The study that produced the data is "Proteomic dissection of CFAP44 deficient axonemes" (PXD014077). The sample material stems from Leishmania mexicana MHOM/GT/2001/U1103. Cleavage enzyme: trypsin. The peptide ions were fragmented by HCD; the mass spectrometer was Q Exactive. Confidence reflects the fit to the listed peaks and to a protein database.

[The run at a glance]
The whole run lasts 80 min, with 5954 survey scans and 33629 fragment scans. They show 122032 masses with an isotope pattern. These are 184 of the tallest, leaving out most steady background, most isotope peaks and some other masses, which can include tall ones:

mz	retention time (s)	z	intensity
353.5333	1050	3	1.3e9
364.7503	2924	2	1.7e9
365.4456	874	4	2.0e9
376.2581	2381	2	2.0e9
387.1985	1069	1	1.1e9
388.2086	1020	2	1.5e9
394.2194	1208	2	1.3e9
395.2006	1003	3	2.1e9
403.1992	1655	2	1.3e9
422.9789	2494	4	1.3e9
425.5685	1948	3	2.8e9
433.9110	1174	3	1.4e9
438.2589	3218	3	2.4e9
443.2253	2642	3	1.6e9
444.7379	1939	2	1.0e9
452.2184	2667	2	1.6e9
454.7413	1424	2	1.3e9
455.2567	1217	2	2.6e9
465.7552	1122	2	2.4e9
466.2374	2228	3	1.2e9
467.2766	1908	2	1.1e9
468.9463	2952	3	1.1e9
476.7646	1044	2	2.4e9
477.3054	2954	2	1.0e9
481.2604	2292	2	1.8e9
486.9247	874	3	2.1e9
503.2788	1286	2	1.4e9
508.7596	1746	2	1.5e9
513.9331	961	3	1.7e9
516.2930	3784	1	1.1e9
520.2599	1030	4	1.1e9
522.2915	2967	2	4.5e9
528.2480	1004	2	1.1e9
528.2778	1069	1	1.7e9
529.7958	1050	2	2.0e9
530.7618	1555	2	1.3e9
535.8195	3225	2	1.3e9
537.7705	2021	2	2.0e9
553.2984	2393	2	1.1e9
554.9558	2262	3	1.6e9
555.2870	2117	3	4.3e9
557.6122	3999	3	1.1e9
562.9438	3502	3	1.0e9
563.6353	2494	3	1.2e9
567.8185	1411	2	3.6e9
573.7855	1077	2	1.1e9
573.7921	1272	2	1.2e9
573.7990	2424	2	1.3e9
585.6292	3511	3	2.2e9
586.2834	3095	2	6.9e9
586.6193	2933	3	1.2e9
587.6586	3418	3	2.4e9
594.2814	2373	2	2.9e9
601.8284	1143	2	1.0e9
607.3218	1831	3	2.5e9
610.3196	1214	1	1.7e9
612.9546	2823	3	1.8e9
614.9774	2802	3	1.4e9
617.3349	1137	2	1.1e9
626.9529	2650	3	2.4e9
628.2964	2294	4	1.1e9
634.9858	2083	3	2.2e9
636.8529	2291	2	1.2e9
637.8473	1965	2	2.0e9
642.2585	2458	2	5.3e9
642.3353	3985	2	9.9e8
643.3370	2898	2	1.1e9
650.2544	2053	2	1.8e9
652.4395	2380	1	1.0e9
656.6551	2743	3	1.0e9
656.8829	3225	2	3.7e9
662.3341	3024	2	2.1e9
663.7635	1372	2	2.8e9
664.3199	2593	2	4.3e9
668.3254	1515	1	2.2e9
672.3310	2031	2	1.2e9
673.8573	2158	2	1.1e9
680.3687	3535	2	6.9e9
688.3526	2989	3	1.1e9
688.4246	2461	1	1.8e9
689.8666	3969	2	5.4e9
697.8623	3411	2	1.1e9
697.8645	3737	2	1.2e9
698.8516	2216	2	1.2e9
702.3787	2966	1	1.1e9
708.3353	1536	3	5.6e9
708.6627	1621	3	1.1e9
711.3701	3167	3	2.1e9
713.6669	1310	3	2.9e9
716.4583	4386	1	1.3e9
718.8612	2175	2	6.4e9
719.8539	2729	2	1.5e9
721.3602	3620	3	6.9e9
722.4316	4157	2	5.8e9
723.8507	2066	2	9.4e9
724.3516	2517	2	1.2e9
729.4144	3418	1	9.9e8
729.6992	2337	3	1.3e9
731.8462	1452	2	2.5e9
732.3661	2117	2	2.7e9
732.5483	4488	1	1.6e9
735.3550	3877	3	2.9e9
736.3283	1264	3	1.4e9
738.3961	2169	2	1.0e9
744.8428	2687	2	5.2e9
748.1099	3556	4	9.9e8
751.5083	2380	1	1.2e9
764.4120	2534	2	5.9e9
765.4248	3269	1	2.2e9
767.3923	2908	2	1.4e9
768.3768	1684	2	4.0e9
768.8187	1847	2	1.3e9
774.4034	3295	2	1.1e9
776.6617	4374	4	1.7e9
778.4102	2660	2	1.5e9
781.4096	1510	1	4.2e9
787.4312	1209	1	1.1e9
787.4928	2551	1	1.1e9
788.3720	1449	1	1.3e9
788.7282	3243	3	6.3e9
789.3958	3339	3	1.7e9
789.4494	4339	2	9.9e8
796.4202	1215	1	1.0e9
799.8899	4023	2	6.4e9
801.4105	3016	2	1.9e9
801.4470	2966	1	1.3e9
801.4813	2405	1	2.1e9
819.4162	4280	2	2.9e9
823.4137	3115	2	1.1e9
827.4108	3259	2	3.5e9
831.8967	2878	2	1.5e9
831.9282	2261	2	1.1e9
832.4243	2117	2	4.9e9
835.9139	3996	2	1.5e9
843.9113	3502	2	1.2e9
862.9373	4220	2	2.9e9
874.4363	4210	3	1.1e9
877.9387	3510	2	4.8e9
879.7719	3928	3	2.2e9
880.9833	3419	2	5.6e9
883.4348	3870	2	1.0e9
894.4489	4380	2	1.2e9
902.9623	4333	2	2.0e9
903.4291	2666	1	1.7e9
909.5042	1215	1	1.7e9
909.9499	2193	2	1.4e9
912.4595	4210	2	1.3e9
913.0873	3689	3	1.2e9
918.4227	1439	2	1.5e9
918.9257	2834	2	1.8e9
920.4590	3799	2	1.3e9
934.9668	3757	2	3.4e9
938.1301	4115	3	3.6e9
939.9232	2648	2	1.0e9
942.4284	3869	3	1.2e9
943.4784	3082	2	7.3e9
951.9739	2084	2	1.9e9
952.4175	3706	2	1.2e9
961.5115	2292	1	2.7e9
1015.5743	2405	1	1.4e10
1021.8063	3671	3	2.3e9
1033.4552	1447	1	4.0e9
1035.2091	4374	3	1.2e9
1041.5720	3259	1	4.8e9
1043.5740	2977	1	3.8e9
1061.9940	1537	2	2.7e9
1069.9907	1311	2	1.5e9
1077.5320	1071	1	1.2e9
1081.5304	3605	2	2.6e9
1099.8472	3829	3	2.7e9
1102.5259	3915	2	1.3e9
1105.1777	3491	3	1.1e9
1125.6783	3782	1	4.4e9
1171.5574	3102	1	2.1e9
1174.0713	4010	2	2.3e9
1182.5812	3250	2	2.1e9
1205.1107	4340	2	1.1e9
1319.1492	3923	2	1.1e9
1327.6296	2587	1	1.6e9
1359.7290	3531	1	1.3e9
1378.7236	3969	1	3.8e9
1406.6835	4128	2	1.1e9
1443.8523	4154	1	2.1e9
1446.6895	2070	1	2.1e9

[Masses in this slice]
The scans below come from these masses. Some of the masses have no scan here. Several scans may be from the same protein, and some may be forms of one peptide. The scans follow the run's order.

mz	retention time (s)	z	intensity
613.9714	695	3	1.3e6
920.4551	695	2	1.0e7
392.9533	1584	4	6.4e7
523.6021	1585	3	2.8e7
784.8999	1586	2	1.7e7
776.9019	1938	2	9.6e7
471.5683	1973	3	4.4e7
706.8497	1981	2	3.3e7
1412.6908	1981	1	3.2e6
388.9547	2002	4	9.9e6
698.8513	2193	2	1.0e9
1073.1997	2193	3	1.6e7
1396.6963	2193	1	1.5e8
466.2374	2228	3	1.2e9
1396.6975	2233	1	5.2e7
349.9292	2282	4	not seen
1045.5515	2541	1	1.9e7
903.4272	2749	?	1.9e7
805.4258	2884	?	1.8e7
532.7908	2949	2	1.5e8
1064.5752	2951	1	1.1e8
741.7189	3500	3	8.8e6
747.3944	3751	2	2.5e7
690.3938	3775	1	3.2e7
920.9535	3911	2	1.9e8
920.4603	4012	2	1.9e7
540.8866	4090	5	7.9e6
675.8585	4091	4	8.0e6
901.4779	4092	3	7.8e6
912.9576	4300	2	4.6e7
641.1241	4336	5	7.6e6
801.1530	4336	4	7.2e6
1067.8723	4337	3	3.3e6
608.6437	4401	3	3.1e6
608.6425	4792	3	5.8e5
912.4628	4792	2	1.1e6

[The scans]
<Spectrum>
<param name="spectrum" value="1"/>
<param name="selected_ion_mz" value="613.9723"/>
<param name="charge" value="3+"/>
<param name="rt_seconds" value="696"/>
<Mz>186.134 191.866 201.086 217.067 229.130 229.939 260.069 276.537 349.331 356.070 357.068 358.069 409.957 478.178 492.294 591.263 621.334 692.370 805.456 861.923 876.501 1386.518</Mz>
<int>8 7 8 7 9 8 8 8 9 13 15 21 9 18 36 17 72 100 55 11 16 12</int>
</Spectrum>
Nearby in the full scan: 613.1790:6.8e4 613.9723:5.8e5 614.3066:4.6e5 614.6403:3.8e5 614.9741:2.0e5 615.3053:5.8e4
Candidate peptides: {"AVC(cam)M(ox)IANSTAIAEVFAR": "90%"}
Fragment matches: [(492.294, "y4"), (621.334, "y5"), (692.370, "y6"), (805.456, "y7"), (876.501, "y8"), (478.178, "b4"), (591.263, "b5"), (229.130, "y2-NH3"), (201.086, "int(AE)")]

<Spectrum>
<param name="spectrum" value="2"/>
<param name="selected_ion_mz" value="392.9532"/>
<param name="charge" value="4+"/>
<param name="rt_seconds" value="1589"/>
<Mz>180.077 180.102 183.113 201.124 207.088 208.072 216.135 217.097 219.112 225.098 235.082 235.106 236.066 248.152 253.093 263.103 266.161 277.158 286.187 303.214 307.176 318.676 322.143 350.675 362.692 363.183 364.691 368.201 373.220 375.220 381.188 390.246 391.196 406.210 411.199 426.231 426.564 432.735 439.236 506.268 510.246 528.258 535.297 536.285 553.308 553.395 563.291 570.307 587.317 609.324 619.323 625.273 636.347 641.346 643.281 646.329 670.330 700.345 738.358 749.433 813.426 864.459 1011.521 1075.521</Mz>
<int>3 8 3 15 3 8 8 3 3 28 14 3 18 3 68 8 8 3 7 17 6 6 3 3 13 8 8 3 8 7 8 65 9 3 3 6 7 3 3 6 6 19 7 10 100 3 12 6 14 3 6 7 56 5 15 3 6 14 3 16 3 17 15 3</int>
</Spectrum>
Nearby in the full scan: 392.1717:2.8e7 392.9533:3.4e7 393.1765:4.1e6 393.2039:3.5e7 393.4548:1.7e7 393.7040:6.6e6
Candidate peptides: {"IDHKFDLM(ox)YSKR": "99%"}
Fragment matches: [(303.214, "y2"), (390.246, "y3"), (553.308, "y4"), (277.158, "y4++"), (700.345, "y5"), (350.675, "y5++"), (813.426, "y6"), (1075.521, "y8"), (641.346, "b5"), (286.187, "y2-NH3"), (373.220, "y3-NH3"), (535.297, "y4-H2O"), (536.285, "y4-NH3"), (636.347, "y5-CH4SO"), (318.676, "y5-CH4SO++"), (749.433, "y6-CH4SO"), (864.459, "y7-CH4SO"), (1011.521, "y8-CH4SO"), (738.358, "b6-H2O"), (201.124, "a2"), (381.188, "int(DHK)"), (391.196, "int(KFD)"), (528.258, "int(DHKF)")]

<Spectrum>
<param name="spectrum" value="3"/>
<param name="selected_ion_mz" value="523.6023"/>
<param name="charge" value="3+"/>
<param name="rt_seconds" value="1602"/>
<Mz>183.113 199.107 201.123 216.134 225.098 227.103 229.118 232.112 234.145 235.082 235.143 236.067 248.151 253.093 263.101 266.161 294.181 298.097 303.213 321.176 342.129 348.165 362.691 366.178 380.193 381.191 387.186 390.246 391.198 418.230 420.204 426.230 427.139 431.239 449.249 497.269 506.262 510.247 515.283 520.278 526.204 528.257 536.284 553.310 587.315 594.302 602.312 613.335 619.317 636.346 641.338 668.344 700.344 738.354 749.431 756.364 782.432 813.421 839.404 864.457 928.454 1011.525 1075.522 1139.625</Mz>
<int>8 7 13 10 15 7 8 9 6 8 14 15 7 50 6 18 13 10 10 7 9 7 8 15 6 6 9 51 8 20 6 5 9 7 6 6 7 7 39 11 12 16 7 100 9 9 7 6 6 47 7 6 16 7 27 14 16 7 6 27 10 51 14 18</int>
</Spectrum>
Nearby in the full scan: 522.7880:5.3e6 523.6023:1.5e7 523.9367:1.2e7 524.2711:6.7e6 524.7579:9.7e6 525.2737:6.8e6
The same neutral mass as scan 2, in a different charge state and at about the same time. The peaks in common include scan 2's b5, y2, y3, y4, y5, y6 and y8.
Candidate peptides: {"IDHKFDLM(ox)YSKR": "99%"}
Fragment matches: [(303.213, "y2"), (390.246, "y3"), (553.310, "y4"), (700.344, "y5"), (813.421, "y6"), (928.454, "y7"), (1075.522, "y8"), (602.312, "y9++"), (229.118, "b2"), (366.178, "b3"), (641.338, "b5"), (321.176, "b5++"), (756.364, "b6"), (536.284, "y4-NH3"), (636.346, "y5-CH4SO"), (749.431, "y6-CH4SO"), (864.457, "y7-CH4SO"), (1011.525, "y8-CH4SO"), (1139.625, "y9-CH4SO"), (348.165, "b3-H2O"), (738.354, "b6-H2O"), (201.123, "a2"), (381.191, "int(DHK)"), (391.198, "int(KFD)"), (528.257, "int(DHKF)")]

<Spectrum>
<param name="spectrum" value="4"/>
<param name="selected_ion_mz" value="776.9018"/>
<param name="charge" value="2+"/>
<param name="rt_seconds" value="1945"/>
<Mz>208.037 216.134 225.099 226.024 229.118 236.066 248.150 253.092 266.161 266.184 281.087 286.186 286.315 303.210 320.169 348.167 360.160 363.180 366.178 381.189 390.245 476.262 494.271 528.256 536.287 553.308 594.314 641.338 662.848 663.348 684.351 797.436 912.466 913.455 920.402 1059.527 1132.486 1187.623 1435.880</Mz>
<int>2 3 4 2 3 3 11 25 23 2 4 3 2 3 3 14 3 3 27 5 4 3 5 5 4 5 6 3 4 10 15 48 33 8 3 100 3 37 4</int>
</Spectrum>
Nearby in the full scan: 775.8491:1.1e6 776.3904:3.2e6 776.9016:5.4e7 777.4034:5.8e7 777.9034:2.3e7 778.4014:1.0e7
Against scan 2, the neutral mass is about 15.99 Da lighter. Recurring here: that scan's b5, y2, y3 and y4. Moved by the same mass: scan 2's y5 to 684.351, y6 to 797.436, y8 to 1059.527.
Candidate peptides: {"IDHKFDLMYSKR": "99%"}
Fragment matches: [(303.210, "y2"), (390.245, "y3"), (553.308, "y4"), (684.351, "y5"), (797.436, "y6"), (912.466, "y7"), (1059.527, "y8"), (1187.623, "y9"), (594.314, "y9++"), (662.848, "y10++"), (229.118, "b2"), (366.178, "b3"), (494.271, "b4"), (641.338, "b5"), (286.186, "y2-NH3"), (536.287, "y4-NH3"), (348.167, "b3-H2O"), (476.262, "b4-H2O"), (216.134, "int(SK)"), (225.099, "int(DH-CO)"), (253.092, "int(DH)"), (266.161, "int(HK)"), (360.160, "int(DLM)"), (381.189, "int(DHK)"), (528.256, "int(DHKF)")]

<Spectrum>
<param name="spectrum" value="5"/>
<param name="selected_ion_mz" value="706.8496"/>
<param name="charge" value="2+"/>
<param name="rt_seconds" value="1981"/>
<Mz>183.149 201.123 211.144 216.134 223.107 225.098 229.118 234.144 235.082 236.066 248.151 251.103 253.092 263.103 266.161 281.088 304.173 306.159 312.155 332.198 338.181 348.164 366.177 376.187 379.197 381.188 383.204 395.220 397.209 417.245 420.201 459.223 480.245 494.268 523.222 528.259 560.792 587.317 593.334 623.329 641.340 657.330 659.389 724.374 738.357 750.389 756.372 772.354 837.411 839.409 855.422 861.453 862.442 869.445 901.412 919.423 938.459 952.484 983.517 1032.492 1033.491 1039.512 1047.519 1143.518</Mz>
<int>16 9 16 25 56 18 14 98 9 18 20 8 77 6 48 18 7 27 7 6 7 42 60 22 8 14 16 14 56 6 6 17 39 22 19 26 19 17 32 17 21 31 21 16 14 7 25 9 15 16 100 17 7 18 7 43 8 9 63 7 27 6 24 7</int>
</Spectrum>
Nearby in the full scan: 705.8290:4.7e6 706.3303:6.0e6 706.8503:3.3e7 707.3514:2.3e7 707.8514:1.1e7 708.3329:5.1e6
Compared with scan 2, this peptide measures about 156.10 Da lighter. Recurring here: scan 2's b5. Shifted by that mass: scan 2's y3 to 234.144 (y2 here), y4 to 397.209 (y3 here), y6 to 657.330 (y5 here), y8 to 919.423 (y7 here).
Candidate peptides: {"IDHKFDLM(ox)YSK": "99%"}
Fragment matches: [(234.144, "y2"), (397.209, "y3"), (657.330, "y5"), (772.354, "y6"), (919.423, "y7"), (1047.519, "y8"), (229.118, "b2"), (366.177, "b3"), (494.268, "b4"), (641.340, "b5"), (756.372, "b6"), (869.445, "b7"), (216.134, "y2-H2O"), (379.197, "y3-H2O"), (480.245, "y4-CH4SO"), (855.422, "y7-CH4SO"), (901.412, "y7-H2O"), (983.517, "y8-CH4SO"), (348.164, "b3-H2O"), (623.329, "b5-H2O"), (738.357, "b6-H2O"), (952.484, "b8-CH4SO"), (201.123, "a2"), (338.181, "a3"), (376.187, "int(FDL)"), (381.188, "int(DHK)"), (523.222, "int(FDLM(ox))"), (528.259, "int(DHKF)")]

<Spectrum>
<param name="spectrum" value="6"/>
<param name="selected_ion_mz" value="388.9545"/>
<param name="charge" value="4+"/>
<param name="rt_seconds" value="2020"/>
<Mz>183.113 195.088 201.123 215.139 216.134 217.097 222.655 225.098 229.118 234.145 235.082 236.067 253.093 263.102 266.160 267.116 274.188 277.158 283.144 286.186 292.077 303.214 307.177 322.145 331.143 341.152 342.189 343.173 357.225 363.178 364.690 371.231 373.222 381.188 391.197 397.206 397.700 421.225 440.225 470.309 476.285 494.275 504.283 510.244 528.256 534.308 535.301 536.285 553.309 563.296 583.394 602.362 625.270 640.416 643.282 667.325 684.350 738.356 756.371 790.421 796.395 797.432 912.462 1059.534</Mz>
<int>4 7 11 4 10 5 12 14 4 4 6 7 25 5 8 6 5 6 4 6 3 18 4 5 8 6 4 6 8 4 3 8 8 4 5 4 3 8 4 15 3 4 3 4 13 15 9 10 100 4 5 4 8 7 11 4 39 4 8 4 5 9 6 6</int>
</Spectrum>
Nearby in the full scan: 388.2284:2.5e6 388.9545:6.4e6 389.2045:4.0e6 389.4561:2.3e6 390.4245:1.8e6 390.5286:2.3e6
Same neutral mass as scan 4, in a different charge state. Shared peaks include scan 4's b2, b4, y2, y4, y5, y6, y7 and y8.
Candidate peptides: {"IDHKFDLMYSKR": "99%"}
Fragment matches: [(303.214, "y2"), (553.309, "y4"), (277.158, "y4++"), (684.350, "y5"), (797.432, "y6"), (912.462, "y7"), (1059.534, "y8"), (229.118, "b2"), (494.275, "b4"), (756.371, "b6"), (286.186, "y2-NH3"), (373.222, "y3-NH3"), (535.301, "y4-H2O"), (536.285, "y4-NH3"), (667.325, "y5-NH3"), (738.356, "b6-H2O"), (201.123, "a2"), (216.134, "int(SK)"), (225.098, "int(DH-CO)"), (253.093, "int(DH)"), (263.102, "int(FD)"), (266.160, "int(HK)"), (381.188, "int(DHK)"), (391.197, "int(KFD)"), (504.283, "int(KFDL)"), (528.256, "int(DHKF)")]

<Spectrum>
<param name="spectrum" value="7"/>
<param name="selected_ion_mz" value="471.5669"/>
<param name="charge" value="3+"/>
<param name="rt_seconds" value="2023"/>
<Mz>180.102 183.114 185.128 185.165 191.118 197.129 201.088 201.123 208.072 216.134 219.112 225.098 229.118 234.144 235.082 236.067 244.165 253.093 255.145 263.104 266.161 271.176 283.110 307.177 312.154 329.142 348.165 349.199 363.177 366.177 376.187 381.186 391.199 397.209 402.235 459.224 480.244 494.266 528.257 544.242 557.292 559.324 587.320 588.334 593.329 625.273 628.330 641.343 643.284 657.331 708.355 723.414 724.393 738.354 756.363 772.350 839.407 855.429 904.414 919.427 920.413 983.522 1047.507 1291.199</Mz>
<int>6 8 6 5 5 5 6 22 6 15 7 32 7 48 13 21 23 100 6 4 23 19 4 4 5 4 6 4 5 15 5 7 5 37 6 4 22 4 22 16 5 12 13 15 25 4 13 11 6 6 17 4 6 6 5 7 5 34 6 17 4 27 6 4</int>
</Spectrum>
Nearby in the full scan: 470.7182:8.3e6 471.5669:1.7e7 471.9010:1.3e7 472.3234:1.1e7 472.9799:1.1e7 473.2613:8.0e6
The same neutral mass as scan 5, in a different charge state. Recurring here: that scan's b5, b6, y2, y3, y5, y6, y7 and y8.
Candidate peptides: {"IDHKFDLM(ox)YSK": "99%"}
Fragment matches: [(234.144, "y2"), (397.209, "y3"), (544.242, "y4"), (657.331, "y5"), (772.350, "y6"), (919.427, "y7"), (1047.507, "y8"), (229.118, "b2"), (366.177, "b3"), (494.266, "b4"), (641.343, "b5"), (756.363, "b6"), (216.134, "y2-H2O"), (480.244, "y4-CH4SO"), (593.329, "y5-CH4SO"), (708.355, "y6-CH4SO"), (983.522, "y8-CH4SO"), (348.165, "b3-H2O"), (738.354, "b6-H2O"), (625.273, "b10-NH3++"), (201.123, "a2"), (376.187, "int(FDL)"), (381.186, "int(DHK)"), (391.199, "int(KFD)"), (528.257, "int(DHKF)")]

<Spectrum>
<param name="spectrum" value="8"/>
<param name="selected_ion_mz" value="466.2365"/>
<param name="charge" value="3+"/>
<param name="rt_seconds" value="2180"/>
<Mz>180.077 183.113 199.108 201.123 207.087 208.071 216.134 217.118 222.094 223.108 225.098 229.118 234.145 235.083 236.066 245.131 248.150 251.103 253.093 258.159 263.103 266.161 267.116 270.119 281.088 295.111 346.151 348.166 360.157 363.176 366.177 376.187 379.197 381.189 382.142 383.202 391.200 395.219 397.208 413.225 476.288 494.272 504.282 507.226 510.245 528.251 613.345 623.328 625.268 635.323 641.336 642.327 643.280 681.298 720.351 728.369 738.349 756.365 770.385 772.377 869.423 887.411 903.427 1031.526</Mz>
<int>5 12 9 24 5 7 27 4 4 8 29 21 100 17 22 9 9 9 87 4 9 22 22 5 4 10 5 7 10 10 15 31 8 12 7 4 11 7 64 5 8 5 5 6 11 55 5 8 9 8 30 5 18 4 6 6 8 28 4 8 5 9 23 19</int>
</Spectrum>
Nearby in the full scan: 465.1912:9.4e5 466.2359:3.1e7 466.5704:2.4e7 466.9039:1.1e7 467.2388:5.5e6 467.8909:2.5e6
Compared with scan 7, the neutral mass is about 15.99 Da lighter. Shared peaks include that scan's b2, b3, b4, b5, b6, y2 and y3. Shifted by that mass: that scan's y4 to 528.251, y7 to 903.427, y8 to 1031.526.
Candidate peptides: {"IDHKFDLMYSK": "99%"}
Fragment matches: [(234.145, "y2"), (397.208, "y3"), (199.108, "y3++"), (528.251, "y4"), (903.427, "y7"), (1031.526, "y8"), (229.118, "b2"), (366.177, "b3"), (494.272, "b4"), (641.336, "b5"), (756.365, "b6"), (216.134, "y2-H2O"), (217.118, "y2-NH3"), (379.197, "y3-H2O"), (348.166, "b3-H2O"), (623.328, "b5-H2O"), (738.349, "b6-H2O"), (201.123, "a2"), (613.345, "a5"), (728.369, "a6"), (223.108, "int(YS-CO)"), (225.098, "int(DH-CO)"), (245.131, "int(LM)"), (251.103, "int(YS)"), (253.093, "int(DH)"), (263.103, "int(FD)"), (266.161, "int(HK)"), (267.116, "int(MY-CO)"), (295.111, "int(MY)"), (360.157, "int(DLM)"), (376.187, "int(FDL)"), (381.189, "int(DHK)"), (382.142, "int(MYS)"), (391.200, "int(KFD)"), (504.282, "int(KFDL)"), (507.226, "int(FDLM)")]

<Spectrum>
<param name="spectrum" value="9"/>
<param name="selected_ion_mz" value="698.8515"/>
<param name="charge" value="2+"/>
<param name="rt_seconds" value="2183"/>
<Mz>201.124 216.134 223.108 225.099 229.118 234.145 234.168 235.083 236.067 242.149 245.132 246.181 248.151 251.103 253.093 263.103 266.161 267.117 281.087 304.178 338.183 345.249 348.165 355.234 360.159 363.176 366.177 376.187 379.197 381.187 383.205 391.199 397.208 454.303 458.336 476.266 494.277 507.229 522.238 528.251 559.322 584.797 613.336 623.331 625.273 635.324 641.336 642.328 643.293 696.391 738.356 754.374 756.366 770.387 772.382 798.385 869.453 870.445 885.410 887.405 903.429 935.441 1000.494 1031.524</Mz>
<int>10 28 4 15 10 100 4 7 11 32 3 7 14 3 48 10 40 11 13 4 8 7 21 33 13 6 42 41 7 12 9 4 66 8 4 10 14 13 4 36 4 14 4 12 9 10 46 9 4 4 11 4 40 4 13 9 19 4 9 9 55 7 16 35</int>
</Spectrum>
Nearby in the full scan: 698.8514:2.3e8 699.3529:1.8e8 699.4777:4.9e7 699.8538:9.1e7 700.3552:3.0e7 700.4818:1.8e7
The same neutral mass as scan 8, at another charge and at about the same time. Recurring here: that scan's b4, b5, b6, y2, y3, y4, y7 and y8.
Candidate peptides: {"IDHKFDLMYSK": "99%"}
Fragment matches: [(234.145, "y2"), (397.208, "y3"), (528.251, "y4"), (903.429, "y7"), (1031.524, "y8"), (584.797, "y9++"), (229.118, "b2"), (366.177, "b3"), (494.277, "b4"), (641.336, "b5"), (756.366, "b6"), (869.453, "b7"), (1000.494, "b8"), (216.134, "y2-H2O"), (379.197, "y3-H2O"), (885.410, "y7-H2O"), (348.165, "b3-H2O"), (476.266, "b4-H2O"), (623.331, "b5-H2O"), (738.356, "b6-H2O"), (201.124, "a2"), (338.183, "a3"), (223.108, "int(YS-CO)"), (225.099, "int(DH-CO)"), (245.132, "int(LM)"), (251.103, "int(YS)"), (253.093, "int(DH)"), (263.103, "int(FD)"), (266.161, "int(HK)"), (360.159, "int(DLM)"), (376.187, "int(FDL)"), (381.187, "int(DHK)"), (391.199, "int(KFD)"), (507.229, "int(FDLM)")]

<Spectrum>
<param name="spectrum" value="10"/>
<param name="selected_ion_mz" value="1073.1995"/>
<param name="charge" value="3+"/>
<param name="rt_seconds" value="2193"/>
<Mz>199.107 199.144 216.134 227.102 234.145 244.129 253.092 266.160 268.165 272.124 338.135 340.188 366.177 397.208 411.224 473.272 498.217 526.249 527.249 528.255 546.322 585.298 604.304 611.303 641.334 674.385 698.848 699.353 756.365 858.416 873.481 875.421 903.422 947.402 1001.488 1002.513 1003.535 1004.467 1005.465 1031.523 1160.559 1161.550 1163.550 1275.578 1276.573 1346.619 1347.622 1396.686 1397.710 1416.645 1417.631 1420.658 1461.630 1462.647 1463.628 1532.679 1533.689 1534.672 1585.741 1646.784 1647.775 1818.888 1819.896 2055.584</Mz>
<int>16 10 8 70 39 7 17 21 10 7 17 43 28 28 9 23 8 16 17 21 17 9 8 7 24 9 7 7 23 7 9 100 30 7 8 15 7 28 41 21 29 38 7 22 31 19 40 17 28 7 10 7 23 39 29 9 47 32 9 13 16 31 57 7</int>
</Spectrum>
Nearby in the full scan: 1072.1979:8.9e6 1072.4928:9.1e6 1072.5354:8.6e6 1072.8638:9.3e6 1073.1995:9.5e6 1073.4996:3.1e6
Relative to scan 9, this peptide measures about 1820.89 Da heavier. The peaks in common include that scan's y2, y3, y4, y7 and y8.
Candidate peptides: {"AVC(cam)M(ox)IANSTAIAEVFARIDHKFDLMYSK": "90%"}
Fragment matches: [(234.145, "y2"), (397.208, "y3"), (199.107, "y3++"), (528.255, "y4"), (641.334, "y5"), (756.365, "y6"), (903.422, "y7"), (1031.523, "y8"), (1396.686, "y11"), (698.848, "y11++"), (216.134, "y2-H2O"), (947.402, "b9-NH3"), (1647.775, "b16-H2O"), (699.353, "y11++ isotope")]
Likely interfering peptide: AAEPELADADGVEPSSGPTSSR (2+, m/z 1071.99): b3 272.124, b5 498.217, y6 604.304, b6 611.303, y9 875.421, y10 1004.467, y12 1160.559, y13 1275.578, y14 1346.619, y16 1532.679

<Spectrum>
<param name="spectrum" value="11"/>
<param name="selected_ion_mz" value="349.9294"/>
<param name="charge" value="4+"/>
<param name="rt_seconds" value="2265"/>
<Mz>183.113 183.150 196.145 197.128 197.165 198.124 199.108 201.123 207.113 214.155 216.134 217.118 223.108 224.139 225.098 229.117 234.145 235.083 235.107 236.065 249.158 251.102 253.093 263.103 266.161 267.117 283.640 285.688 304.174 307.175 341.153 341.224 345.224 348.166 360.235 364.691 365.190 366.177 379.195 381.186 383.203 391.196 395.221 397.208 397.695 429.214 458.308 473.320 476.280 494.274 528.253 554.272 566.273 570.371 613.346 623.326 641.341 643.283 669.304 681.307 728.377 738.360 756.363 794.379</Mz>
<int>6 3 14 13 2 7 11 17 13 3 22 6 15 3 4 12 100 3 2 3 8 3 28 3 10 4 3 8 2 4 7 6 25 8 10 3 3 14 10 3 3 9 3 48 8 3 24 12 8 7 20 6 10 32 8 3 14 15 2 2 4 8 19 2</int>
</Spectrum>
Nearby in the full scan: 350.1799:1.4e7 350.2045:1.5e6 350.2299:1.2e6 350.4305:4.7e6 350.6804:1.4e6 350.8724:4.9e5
The same neutral mass as scan 9, at another charge. Recurring here: scan 9's b2, b3, b4, b5, b6, y2, y3 and y4.
Candidate peptides: {"IDHKFDLMYSK": "99%"}
Fragment matches: [(234.145, "y2"), (397.208, "y3"), (199.108, "y3++"), (528.253, "y4"), (229.117, "b2"), (366.177, "b3"), (494.274, "b4"), (641.341, "b5"), (756.363, "b6"), (216.134, "y2-H2O"), (217.118, "y2-NH3"), (379.195, "y3-H2O"), (348.166, "b3-H2O"), (623.326, "b5-H2O"), (738.360, "b6-H2O"), (201.123, "a2"), (613.346, "a5"), (728.377, "a6"), (223.108, "int(YS-CO)"), (225.098, "int(DH-CO)"), (235.107, "int(FD-CO)"), (251.102, "int(YS)"), (253.093, "int(DH)"), (263.103, "int(FD)"), (266.161, "int(HK)"), (381.186, "int(DHK)"), (391.196, "int(KFD)")]

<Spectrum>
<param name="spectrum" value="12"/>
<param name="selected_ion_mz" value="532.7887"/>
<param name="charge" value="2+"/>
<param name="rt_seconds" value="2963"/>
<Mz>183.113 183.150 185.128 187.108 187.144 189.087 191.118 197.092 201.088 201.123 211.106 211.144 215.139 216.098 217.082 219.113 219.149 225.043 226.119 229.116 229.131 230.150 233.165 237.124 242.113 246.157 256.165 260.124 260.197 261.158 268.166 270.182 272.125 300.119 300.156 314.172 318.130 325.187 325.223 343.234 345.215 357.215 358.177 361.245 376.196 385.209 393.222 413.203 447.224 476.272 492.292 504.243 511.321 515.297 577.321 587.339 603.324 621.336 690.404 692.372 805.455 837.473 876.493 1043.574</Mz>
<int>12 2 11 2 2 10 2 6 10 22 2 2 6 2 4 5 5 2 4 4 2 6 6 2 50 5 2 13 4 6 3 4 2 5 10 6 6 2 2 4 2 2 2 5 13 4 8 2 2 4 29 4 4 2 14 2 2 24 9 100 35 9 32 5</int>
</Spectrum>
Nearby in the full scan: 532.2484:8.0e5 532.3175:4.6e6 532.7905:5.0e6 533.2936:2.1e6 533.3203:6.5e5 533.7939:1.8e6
Against scan 1, this peptide measures about 775.33 Da lighter. Recurring here: scan 1's y4, y5, y6, y7 and y8.
Candidate peptides: {"STAIAEVFAR": "99%"}
Fragment matches: [(246.157, "y2"), (393.222, "y3"), (492.292, "y4"), (621.336, "y5"), (692.372, "y6"), (805.455, "y7"), (876.493, "y8"), (189.087, "b2"), (260.124, "b3"), (229.131, "y2-NH3"), (376.196, "y3-NH3"), (603.324, "y5-H2O"), (242.113, "b3-H2O"), (185.128, "int(AI)"), (191.118, "int(FA-CO)"), (201.088, "int(AE)"), (201.123, "int(EV-CO)"), (211.106, "int(EV-H2O)"), (219.113, "int(FA)"), (229.116, "int(EV)"), (256.165, "int(AIA)"), (300.156, "int(AEV)"), (314.172, "int(IAE)"), (357.215, "int(TAIA)"), (385.209, "int(AIAE)"), (447.224, "int(AEVF)")]

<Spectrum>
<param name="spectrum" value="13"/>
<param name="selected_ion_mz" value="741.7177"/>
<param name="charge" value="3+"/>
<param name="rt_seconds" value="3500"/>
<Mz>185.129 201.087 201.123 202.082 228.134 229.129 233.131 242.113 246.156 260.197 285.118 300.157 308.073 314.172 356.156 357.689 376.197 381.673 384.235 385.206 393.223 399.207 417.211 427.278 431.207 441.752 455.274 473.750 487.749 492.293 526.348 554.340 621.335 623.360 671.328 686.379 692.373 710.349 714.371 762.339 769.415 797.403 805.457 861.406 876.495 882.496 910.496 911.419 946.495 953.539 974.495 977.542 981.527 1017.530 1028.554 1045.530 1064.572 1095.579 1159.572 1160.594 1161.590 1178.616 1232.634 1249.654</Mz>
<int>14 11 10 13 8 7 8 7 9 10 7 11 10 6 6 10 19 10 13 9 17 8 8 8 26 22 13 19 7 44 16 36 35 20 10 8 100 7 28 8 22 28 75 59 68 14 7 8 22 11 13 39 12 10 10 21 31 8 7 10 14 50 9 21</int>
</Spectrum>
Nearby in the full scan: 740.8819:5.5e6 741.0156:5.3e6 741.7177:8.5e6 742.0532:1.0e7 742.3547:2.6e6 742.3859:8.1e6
Against scan 1, the neutral mass is about 383.24 Da heavier. Recurring here: that scan's y4, y5, y6, y7 and y8. Moved by the same mass: scan 1's b4 to 861.406 (b7 here), b5 to 974.495 (b8 here).
Candidate peptides: {"VQRAVC(cam)M(ox)IANSTAIAEVFAR": "99%"}
Fragment matches: [(246.156, "y2"), (393.223, "y3"), (492.293, "y4"), (621.335, "y5"), (692.373, "y6"), (805.457, "y7"), (876.495, "y8"), (977.542, "y9"), (1064.572, "y10"), (1178.616, "y11"), (1249.654, "y12"), (228.134, "b2"), (384.235, "b3"), (455.274, "b4"), (554.340, "b5"), (714.371, "b6"), (357.689, "b6++"), (861.406, "b7"), (431.207, "b7++"), (974.495, "b8"), (487.749, "b8++"), (1045.530, "b9"), (1159.572, "b10"), (229.129, "y2-NH3"), (376.197, "y3-NH3"), (1161.590, "y11-NH3"), (1232.634, "y12-NH3"), (910.496, "b8-CH4SO"), (981.527, "b9-CH4SO"), (1095.579, "b10-CH4SO"), (427.278, "a4"), (526.348, "a5"), (686.379, "a6"), (946.495, "a8"), (1017.530, "a9"), (185.129, "int(IA)"), (201.087, "int(AE)"), (202.082, "int(NS)"), (300.157, "int(AEV)"), (308.073, "int(C(cam)M(ox))"), (314.172, "int(IAE)"), (385.206, "int(AIAE)")]

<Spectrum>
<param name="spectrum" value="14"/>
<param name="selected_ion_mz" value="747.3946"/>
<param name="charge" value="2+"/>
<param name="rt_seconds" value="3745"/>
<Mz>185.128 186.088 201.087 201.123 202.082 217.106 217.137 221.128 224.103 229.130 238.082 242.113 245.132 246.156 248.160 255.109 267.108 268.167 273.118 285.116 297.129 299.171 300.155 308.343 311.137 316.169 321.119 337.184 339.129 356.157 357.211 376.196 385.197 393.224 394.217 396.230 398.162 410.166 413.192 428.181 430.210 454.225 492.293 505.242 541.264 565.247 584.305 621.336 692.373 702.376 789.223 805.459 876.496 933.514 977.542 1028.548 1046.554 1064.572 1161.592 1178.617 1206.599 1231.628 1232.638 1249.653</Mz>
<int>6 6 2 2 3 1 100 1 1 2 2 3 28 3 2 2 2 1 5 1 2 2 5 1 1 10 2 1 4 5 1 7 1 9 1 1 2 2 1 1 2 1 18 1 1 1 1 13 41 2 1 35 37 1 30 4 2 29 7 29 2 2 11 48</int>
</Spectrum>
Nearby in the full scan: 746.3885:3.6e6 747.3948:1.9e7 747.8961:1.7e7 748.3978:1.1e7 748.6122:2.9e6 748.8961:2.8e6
Compared with scan 12, the neutral mass is about 429.21 Da heavier. The peaks in common include scan 12's y2, y3, y4, y5, y6, y7 and y8.
Candidate peptides: {"MIANSTAIAEVFAR": "99%"}
Fragment matches: [(246.156, "y2"), (393.224, "y3"), (492.293, "y4"), (621.336, "y5"), (692.373, "y6"), (805.459, "y7"), (876.496, "y8"), (977.542, "y9"), (1064.572, "y10"), (1178.617, "y11"), (1249.653, "y12"), (245.132, "b2"), (316.169, "b3"), (430.210, "b4"), (229.130, "y2-NH3"), (376.196, "y3-NH3"), (1046.554, "y10-H2O"), (1161.592, "y11-NH3"), (1232.638, "y12-NH3"), (217.137, "a2"), (185.128, "int(IA)"), (186.088, "int(AN)"), (201.087, "int(AE)"), (202.082, "int(NS)"), (255.109, "int(ANS-H2O)"), (273.118, "int(ANS)"), (299.171, "int(IAN)"), (300.155, "int(AEV)"), (357.211, "int(TAIA)")]

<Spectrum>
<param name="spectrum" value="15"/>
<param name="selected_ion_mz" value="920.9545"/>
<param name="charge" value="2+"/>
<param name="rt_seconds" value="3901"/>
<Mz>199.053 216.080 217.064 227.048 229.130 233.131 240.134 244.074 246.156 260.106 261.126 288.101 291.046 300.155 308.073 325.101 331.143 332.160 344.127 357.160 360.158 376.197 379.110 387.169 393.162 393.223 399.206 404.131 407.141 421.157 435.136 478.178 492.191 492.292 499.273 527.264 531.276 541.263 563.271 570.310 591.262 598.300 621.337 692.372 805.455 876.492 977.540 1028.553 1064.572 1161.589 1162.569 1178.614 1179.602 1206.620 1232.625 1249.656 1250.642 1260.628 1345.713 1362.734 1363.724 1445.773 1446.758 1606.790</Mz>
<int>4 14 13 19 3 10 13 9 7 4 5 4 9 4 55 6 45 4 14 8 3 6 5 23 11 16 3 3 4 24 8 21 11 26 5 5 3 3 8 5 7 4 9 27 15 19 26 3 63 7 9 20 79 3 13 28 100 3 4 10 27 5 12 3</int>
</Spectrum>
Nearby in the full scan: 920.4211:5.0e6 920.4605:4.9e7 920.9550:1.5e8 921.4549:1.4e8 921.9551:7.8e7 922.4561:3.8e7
Against scan 1, this peptide measures about 1.00 Da heavier. The peaks in common include that scan's b4, b5, y4, y5, y6, y7 and y8.
Candidate peptides: {"AVC(cam)M(ox)IAN(deam)STAIAEVFAR": "98%"}
Fragment matches: [(246.156, "y2"), (393.223, "y3"), (492.292, "y4"), (621.337, "y5"), (692.372, "y6"), (805.455, "y7"), (876.492, "y8"), (977.540, "y9"), (1064.572, "y10"), (1179.602, "y11"), (1250.642, "y12"), (1363.724, "y13"), (331.143, "b3"), (478.178, "b4"), (591.262, "b5"), (229.130, "y2-NH3"), (376.197, "y3-NH3"), (1161.589, "y11-H2O"), (1162.569, "y11-NH3"), (1232.625, "y12-H2O"), (1345.713, "y13-H2O"), (1446.758, "y14-CH4SO"), (1606.790, "y15-CH4SO"), (527.264, "b5-CH4SO"), (598.300, "b6-CH4SO"), (563.271, "a5"), (233.131, "int(M(ox)I-CO)"), (260.106, "int(VC(cam))"), (261.126, "int(M(ox)I)"), (300.155, "int(IAN(deam))"), (308.073, "int(C(cam)M(ox))"), (407.141, "int(VC(cam)M(ox))"), (421.157, "int(C(cam)M(ox)I)"), (492.191, "int(C(cam)M(ox)IA)")]

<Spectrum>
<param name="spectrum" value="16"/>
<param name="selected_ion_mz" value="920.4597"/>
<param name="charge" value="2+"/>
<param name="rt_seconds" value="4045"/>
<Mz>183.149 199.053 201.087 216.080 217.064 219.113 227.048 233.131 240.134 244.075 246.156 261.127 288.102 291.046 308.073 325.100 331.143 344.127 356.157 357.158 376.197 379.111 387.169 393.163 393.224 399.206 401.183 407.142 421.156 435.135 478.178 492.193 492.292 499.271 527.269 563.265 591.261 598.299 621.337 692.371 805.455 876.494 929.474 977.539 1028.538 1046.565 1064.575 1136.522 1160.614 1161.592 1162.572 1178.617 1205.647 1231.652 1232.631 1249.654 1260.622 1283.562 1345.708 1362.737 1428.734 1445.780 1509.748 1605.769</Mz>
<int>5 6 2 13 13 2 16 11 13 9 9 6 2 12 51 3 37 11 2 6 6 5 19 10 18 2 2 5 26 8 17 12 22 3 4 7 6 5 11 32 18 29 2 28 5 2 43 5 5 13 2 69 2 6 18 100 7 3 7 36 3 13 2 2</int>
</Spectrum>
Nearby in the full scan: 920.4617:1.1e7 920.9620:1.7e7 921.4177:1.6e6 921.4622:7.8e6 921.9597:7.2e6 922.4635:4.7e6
The same neutral mass as scan 1, at another charge, but 56 min later. Shared peaks include scan 1's b4, b5, y4, y5, y6, y7 and y8.
Candidate peptides: {"AVC(cam)M(ox)IANSTAIAEVFAR": "99%"}
Fragment matches: [(246.156, "y2"), (393.224, "y3"), (492.292, "y4"), (621.337, "y5"), (692.371, "y6"), (805.455, "y7"), (876.494, "y8"), (977.539, "y9"), (1064.575, "y10"), (1178.617, "y11"), (1249.654, "y12"), (1362.737, "y13"), (331.143, "b3"), (478.178, "b4"), (591.261, "b5"), (376.197, "y3-NH3"), (1046.565, "y10-H2O"), (1160.614, "y11-H2O"), (1161.592, "y11-NH3"), (1231.652, "y12-H2O"), (1232.631, "y12-NH3"), (1345.708, "y13-NH3"), (1445.780, "y14-CH4SO"), (598.299, "b6-CH4SO"), (563.265, "a5"), (201.087, "int(AE)"), (219.113, "int(FA)"), (233.131, "int(M(ox)I-CO)"), (261.127, "int(M(ox)I)"), (308.073, "int(C(cam)M(ox))"), (407.142, "int(VC(cam)M(ox))"), (421.156, "int(C(cam)M(ox)I)"), (492.193, "int(C(cam)M(ox)IA)")]

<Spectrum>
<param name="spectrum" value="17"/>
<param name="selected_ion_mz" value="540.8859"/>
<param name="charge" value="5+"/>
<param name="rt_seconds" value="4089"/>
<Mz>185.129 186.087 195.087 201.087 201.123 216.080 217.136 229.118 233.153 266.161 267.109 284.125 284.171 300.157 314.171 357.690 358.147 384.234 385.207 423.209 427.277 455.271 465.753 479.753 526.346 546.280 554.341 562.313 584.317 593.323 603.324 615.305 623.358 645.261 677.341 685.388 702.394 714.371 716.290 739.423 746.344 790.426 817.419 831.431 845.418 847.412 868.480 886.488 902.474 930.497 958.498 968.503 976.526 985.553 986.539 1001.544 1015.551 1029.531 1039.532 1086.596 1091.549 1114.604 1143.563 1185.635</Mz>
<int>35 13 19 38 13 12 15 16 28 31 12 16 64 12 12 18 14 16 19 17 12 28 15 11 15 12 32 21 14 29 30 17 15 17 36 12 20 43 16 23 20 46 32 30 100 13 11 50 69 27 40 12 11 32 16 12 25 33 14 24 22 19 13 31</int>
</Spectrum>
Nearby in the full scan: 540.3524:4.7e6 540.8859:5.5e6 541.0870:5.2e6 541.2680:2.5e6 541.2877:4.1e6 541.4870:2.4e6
Against scan 13, the neutral mass is about 477.26 Da heavier. Shared peaks include that scan's b3, b4, b5, b6 and b6++.
Candidate peptides: {"VQRAVC(cam)MIANSTAIAEVFARIDHK": "99%"}
Fragment matches: [(284.171, "y2"), (739.423, "y6"), (886.488, "y7"), (985.553, "y8"), (1114.604, "y9"), (1185.635, "y10"), (593.323, "y10++"), (685.388, "y12++"), (384.234, "b3"), (455.271, "b4"), (554.341, "b5"), (714.371, "b6"), (357.690, "b6++"), (845.418, "b7"), (423.209, "b7++"), (958.498, "b8"), (479.753, "b8++"), (1029.531, "b9"), (1143.563, "b10"), (266.161, "y2-H2O"), (868.480, "y7-H2O"), (584.317, "y10-H2O++"), (427.277, "a4"), (526.346, "a5"), (817.419, "a7"), (930.497, "a8"), (1001.544, "a9"), (185.129, "int(IA)"), (186.087, "int(AN)"), (201.087, "int(AE)"), (201.123, "int(EV-CO)"), (229.118, "int(EV)"), (300.157, "int(AEV)"), (314.171, "int(IAE)"), (385.207, "int(AIAE)")]

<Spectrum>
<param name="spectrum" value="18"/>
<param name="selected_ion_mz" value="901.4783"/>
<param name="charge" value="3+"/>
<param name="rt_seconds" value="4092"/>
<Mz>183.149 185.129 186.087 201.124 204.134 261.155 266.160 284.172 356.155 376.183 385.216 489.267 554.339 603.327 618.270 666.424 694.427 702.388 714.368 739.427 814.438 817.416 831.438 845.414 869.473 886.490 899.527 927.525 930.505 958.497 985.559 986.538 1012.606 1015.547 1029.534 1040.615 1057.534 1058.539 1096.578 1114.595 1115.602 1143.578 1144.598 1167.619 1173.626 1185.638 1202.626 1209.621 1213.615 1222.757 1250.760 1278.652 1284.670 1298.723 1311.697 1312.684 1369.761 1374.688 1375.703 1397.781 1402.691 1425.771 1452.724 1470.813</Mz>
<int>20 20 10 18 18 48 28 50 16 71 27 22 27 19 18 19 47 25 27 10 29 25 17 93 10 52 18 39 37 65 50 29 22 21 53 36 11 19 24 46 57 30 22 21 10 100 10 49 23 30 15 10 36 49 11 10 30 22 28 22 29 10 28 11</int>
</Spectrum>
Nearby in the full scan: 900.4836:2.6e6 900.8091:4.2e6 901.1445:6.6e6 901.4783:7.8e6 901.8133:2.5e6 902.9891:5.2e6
Candidate peptides: {"VQRAVC(cam)MIANSTAIAEVFARIDHK picked at isotope +2": "99%"}
Fragment matches: [(284.172, "y2"), (739.427, "y6"), (886.490, "y7"), (985.559, "y8"), (1114.595, "y9"), (1185.638, "y10"), (1298.723, "y11"), (1369.761, "y12"), (1470.813, "y13"), (554.339, "b5"), (714.368, "b6"), (845.414, "b7"), (958.497, "b8"), (1029.534, "b9"), (1143.578, "b10"), (1402.691, "b13"), (266.160, "y2-H2O"), (1167.619, "y10-H2O"), (817.416, "a7"), (930.505, "a8"), (185.129, "int(IA)"), (186.087, "int(AN)"), (1115.602, "y9 isotope")]

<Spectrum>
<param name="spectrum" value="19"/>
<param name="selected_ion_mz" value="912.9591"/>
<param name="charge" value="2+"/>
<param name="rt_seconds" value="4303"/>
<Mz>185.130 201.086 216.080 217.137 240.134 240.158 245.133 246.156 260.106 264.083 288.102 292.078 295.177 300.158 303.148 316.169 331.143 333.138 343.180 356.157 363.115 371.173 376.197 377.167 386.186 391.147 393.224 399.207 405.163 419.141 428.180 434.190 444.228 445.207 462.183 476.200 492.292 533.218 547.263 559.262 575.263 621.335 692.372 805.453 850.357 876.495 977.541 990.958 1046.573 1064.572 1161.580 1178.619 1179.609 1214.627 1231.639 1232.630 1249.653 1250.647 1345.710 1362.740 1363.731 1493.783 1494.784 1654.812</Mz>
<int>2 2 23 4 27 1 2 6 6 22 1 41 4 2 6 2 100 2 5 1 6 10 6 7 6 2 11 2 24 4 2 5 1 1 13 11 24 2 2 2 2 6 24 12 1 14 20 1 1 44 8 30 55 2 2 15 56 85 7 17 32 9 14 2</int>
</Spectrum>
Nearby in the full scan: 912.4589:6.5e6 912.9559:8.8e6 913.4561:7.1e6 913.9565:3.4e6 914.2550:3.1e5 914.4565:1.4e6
Candidate peptides: {"AVC(cam)MIANSTAIAEVFAR picked at isotope +1": "90%"}
Fragment matches: [(246.156, "y2"), (393.224, "y3"), (492.292, "y4"), (621.335, "y5"), (692.372, "y6"), (805.453, "y7"), (876.495, "y8"), (977.541, "y9"), (1064.572, "y10"), (1178.619, "y11"), (1249.653, "y12"), (1362.740, "y13"), (1493.783, "y14"), (331.143, "b3"), (462.183, "b4"), (575.263, "b5"), (376.197, "y3-NH3"), (1161.580, "y11-NH3"), (1231.639, "y12-H2O"), (1232.630, "y12-NH3"), (1345.710, "y13-NH3"), (303.148, "a3"), (434.190, "a4"), (185.130, "int(IA)"), (201.086, "int(AE)"), (217.137, "int(MI-CO)"), (245.133, "int(MI)"), (260.106, "int(VC(cam))"), (264.083, "int(C(cam)M-CO)"), (292.078, "int(C(cam)M)"), (300.158, "int(AEV)"), (316.169, "int(MIA)"), (391.147, "int(VC(cam)M)"), (405.163, "int(C(cam)MI)"), (476.200, "int(C(cam)MIA)"), (1250.647, "y12 isotope"), (1494.784, "y14 isotope")]

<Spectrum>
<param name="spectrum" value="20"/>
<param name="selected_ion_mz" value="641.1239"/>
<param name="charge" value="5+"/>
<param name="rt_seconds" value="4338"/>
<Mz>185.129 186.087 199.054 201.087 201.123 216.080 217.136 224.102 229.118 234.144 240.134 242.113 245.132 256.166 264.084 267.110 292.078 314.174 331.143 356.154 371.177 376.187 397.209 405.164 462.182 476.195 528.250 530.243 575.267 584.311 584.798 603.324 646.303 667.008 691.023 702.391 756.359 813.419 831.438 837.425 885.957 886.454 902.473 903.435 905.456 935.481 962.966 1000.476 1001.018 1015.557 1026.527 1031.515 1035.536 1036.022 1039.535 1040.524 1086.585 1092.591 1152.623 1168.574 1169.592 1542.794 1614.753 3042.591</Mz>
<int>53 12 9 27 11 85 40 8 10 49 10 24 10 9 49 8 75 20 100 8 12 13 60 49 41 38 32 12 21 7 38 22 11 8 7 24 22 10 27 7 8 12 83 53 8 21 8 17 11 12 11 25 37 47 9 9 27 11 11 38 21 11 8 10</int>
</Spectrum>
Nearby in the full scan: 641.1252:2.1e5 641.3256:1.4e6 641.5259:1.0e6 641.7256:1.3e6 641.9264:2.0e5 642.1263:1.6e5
Relative to scan 10, this peptide measures about 15.99 Da lighter. The peaks in common include scan 10's y2, y3, y4, y6, y7 and y8.
Candidate peptides: {"AVC(cam)MIANSTAIAEVFARIDHKFDLMYSK": "99%"}
Fragment matches: [(234.144, "y2"), (397.209, "y3"), (528.250, "y4"), (756.359, "y6"), (903.435, "y7"), (1031.515, "y8"), (1168.574, "y9"), (584.798, "y9++"), (885.957, "y14++"), (935.481, "y15++"), (667.008, "y16+++"), (1035.536, "y17++"), (331.143, "b3"), (462.182, "b4"), (575.267, "b5"), (646.303, "b6"), (1026.527, "y17-H2O++"), (1169.592, "y20-NH3++"), (256.166, "int(AIA)"), (376.187, "int(EVF)"), (405.164, "int(C(cam)MI)"), (886.454, "y14++ isotope")]

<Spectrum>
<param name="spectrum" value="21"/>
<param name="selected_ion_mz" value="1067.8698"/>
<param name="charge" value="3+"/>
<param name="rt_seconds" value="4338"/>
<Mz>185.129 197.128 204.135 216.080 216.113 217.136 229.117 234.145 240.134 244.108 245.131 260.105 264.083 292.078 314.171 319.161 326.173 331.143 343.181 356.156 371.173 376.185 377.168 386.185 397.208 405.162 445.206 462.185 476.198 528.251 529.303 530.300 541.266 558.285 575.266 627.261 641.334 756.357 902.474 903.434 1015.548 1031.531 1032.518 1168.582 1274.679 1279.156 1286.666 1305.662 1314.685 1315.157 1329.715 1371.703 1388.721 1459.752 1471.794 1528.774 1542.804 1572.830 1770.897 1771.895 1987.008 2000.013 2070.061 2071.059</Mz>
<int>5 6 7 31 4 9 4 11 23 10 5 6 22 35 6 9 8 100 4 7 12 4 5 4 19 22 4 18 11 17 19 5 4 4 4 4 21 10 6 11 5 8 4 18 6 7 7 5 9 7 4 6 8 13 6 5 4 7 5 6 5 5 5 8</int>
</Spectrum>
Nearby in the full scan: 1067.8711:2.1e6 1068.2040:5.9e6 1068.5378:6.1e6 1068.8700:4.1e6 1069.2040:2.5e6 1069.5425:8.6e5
The same neutral mass as scan 20, at another charge and at about the same time. Shared peaks include scan 20's b5, y2, y3, y4, y6, y7, y8 and y9.
Candidate peptides: {"AVC(cam)MIANSTAIAEVFARIDHKFDLMYSK": "90%"}
Fragment matches: [(234.145, "y2"), (397.208, "y3"), (528.251, "y4"), (641.334, "y5"), (756.357, "y6"), (903.434, "y7"), (1031.531, "y8"), (1168.582, "y9"), (1770.897, "y14"), (2070.061, "y17"), (331.143, "b3"), (462.185, "b4"), (575.266, "b5"), (1305.662, "y23-NH3++"), (314.171, "int(IAE)"), (376.185, "int(EVF)"), (405.162, "int(C(cam)MI)"), (476.198, "int(C(cam)MIA)"), (1771.895, "y14 isotope"), (2071.059, "y17 isotope")]

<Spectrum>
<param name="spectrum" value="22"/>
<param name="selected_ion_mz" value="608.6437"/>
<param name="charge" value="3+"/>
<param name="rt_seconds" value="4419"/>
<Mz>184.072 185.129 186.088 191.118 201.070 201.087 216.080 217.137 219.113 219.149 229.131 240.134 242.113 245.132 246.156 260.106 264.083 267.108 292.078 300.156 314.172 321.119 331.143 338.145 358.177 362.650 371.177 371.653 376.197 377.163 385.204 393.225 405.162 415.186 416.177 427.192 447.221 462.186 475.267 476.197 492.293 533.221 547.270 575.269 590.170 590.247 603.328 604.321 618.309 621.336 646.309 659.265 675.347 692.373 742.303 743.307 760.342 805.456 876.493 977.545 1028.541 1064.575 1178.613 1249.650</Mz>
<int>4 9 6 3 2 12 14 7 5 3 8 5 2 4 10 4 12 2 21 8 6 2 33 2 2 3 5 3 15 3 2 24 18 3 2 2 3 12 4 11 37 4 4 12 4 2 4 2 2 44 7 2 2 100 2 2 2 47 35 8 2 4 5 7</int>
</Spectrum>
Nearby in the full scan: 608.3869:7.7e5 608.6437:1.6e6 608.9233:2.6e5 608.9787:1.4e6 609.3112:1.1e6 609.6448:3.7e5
Relative to scan 1, this peptide measures about 15.99 Da lighter. The peaks in common include that scan's y4, y5, y6, y7 and y8. Shifted by that mass: scan 1's b4 to 462.186, b5 to 575.269.
Candidate peptides: {"AVC(cam)MIANSTAIAEVFAR": "99%"}
Fragment matches: [(246.156, "y2"), (393.225, "y3"), (492.293, "y4"), (621.336, "y5"), (692.373, "y6"), (805.456, "y7"), (876.493, "y8"), (977.545, "y9"), (1064.575, "y10"), (1178.613, "y11"), (1249.650, "y12"), (331.143, "b3"), (462.186, "b4"), (575.269, "b5"), (646.309, "b6"), (760.342, "b7"), (229.131, "y2-NH3"), (376.197, "y3-NH3"), (475.267, "y4-NH3"), (603.328, "y5-H2O"), (675.347, "y6-NH3"), (547.270, "a5"), (618.309, "a6"), (185.129, "int(IA)"), (186.088, "int(AN)"), (191.118, "int(FA-CO)"), (201.087, "int(AE)"), (217.137, "int(MI-CO)"), (219.113, "int(FA)"), (245.132, "int(MI)"), (260.106, "int(VC(cam))"), (264.083, "int(C(cam)M-CO)"), (292.078, "int(C(cam)M)"), (300.156, "int(AEV)"), (314.172, "int(IAE)"), (405.162, "int(C(cam)MI)"), (447.221, "int(AEVF)"), (476.197, "int(C(cam)MIA)")]

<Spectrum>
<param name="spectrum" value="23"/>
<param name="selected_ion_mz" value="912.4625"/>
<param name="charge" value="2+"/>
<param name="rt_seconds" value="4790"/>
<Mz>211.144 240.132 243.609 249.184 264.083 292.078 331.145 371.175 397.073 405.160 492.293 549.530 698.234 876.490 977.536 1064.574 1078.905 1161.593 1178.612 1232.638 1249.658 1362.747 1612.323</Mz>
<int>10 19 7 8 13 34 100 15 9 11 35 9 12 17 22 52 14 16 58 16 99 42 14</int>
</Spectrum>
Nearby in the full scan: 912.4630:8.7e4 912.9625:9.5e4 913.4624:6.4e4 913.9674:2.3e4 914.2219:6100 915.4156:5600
Same neutral mass as scan 22, in a different charge state, but 6 min later. Recurring here: that scan's b3, y4, y8, y9, y10, y11 and y12.
Candidate peptides: {"AVC(cam)MIANSTAIAEVFAR": "99%"}
Fragment matches: [(492.293, "y4"), (876.490, "y8"), (977.536, "y9"), (1064.574, "y10"), (1178.612, "y11"), (1249.658, "y12"), (1362.747, "y13"), (331.145, "b3"), (1161.593, "y11-NH3"), (1232.638, "y12-NH3"), (264.083, "int(C(cam)M-CO)"), (292.078, "int(C(cam)M)"), (405.160, "int(C(cam)MI)")]

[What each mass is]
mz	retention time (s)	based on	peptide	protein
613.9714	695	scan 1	AVC(cam)M(ox)IANSTAIAEVFAR	Tubulin alpha chain (E9AP62)
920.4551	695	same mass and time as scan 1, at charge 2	AVC(cam)M(ox)IANSTAIAEVFAR	Tubulin alpha chain (E9AP62)
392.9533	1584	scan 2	IDHKFDLM(ox)YSKR	Tubulin alpha chain (E9AP62)
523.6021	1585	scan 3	IDHKFDLM(ox)YSKR	Tubulin alpha chain (E9AP62)
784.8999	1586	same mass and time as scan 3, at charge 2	IDHKFDLM(ox)YSKR	Tubulin alpha chain (E9AP62)
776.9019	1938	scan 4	IDHKFDLMYSKR	Tubulin alpha chain (E9AP62)
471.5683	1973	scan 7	IDHKFDLM(ox)YSK	Tubulin alpha chain (E9AP62)
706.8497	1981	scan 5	IDHKFDLM(ox)YSK	Tubulin alpha chain (E9AP62)
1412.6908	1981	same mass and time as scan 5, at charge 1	IDHKFDLM(ox)YSK	Tubulin alpha chain (E9AP62)
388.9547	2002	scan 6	IDHKFDLMYSKR	Tubulin alpha chain (E9AP62)
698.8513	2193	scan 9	IDHKFDLMYSK	Tubulin alpha chain (E9AP62)
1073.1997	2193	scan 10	AVC(cam)M(ox)IANSTAIAEVFARIDHKFDLMYSK	Tubulin alpha chain (E9AP62)
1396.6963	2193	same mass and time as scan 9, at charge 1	IDHKFDLMYSK	Tubulin alpha chain (E9AP62)
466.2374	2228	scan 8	IDHKFDLMYSK	Tubulin alpha chain (E9AP62)
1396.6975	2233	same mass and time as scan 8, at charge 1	IDHKFDLMYSK	Tubulin alpha chain (E9AP62)
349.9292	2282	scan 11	IDHKFDLMYSK	Tubulin alpha chain (E9AP62)
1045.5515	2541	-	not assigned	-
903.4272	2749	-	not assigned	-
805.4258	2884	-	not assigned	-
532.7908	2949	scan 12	STAIAEVFAR	Tubulin alpha chain (E9AP62)
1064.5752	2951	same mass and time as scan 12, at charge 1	STAIAEVFAR	Tubulin alpha chain (E9AP62)
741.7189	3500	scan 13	VQRAVC(cam)M(ox)IANSTAIAEVFAR	Tubulin alpha chain (E9AP62)
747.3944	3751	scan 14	MIANSTAIAEVFAR	Tubulin alpha chain (E9AP62)
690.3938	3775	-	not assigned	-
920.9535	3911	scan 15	AVC(cam)M(ox)IAN(deam)STAIAEVFAR	Tubulin alpha chain (E9AP62)
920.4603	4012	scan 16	AVC(cam)M(ox)IANSTAIAEVFAR	Tubulin alpha chain (E9AP62)
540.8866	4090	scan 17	VQRAVC(cam)MIANSTAIAEVFARIDHK	Tubulin alpha chain (E9AP62)
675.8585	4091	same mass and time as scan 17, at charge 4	VQRAVC(cam)MIANSTAIAEVFARIDHK	Tubulin alpha chain (E9AP62)
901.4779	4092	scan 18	VQRAVC(cam)MIANSTAIAEVFARIDHK picked at isotope +2	Tubulin alpha chain (E9AP62)
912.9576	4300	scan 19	AVC(cam)MIANSTAIAEVFAR picked at isotope +1	Tubulin alpha chain (E9AP62)
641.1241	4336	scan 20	AVC(cam)MIANSTAIAEVFARIDHKFDLMYSK	Tubulin alpha chain (E9AP62)
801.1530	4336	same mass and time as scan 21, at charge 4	AVC(cam)MIANSTAIAEVFARIDHKFDLMYSK	Tubulin alpha chain (E9AP62)
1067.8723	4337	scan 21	AVC(cam)MIANSTAIAEVFARIDHKFDLMYSK	Tubulin alpha chain (E9AP62)
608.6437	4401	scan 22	AVC(cam)MIANSTAIAEVFAR	Tubulin alpha chain (E9AP62)
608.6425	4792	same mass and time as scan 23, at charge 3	AVC(cam)MIANSTAIAEVFAR	Tubulin alpha chain (E9AP62)
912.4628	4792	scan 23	AVC(cam)MIANSTAIAEVFAR	Tubulin alpha chain (E9AP62)

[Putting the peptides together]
- Scans 1, 2, 3, 4, 5, 6, 7, 8, 9, 10, 11, 12, 13, 14, 15, 16, 17, 18, 19, 20, 21, 22 and 23: 8 peptides of Tubulin alpha chain (LMXM_13_0280, E9AP62). These scans cover residues 468-499 of its 548 residues.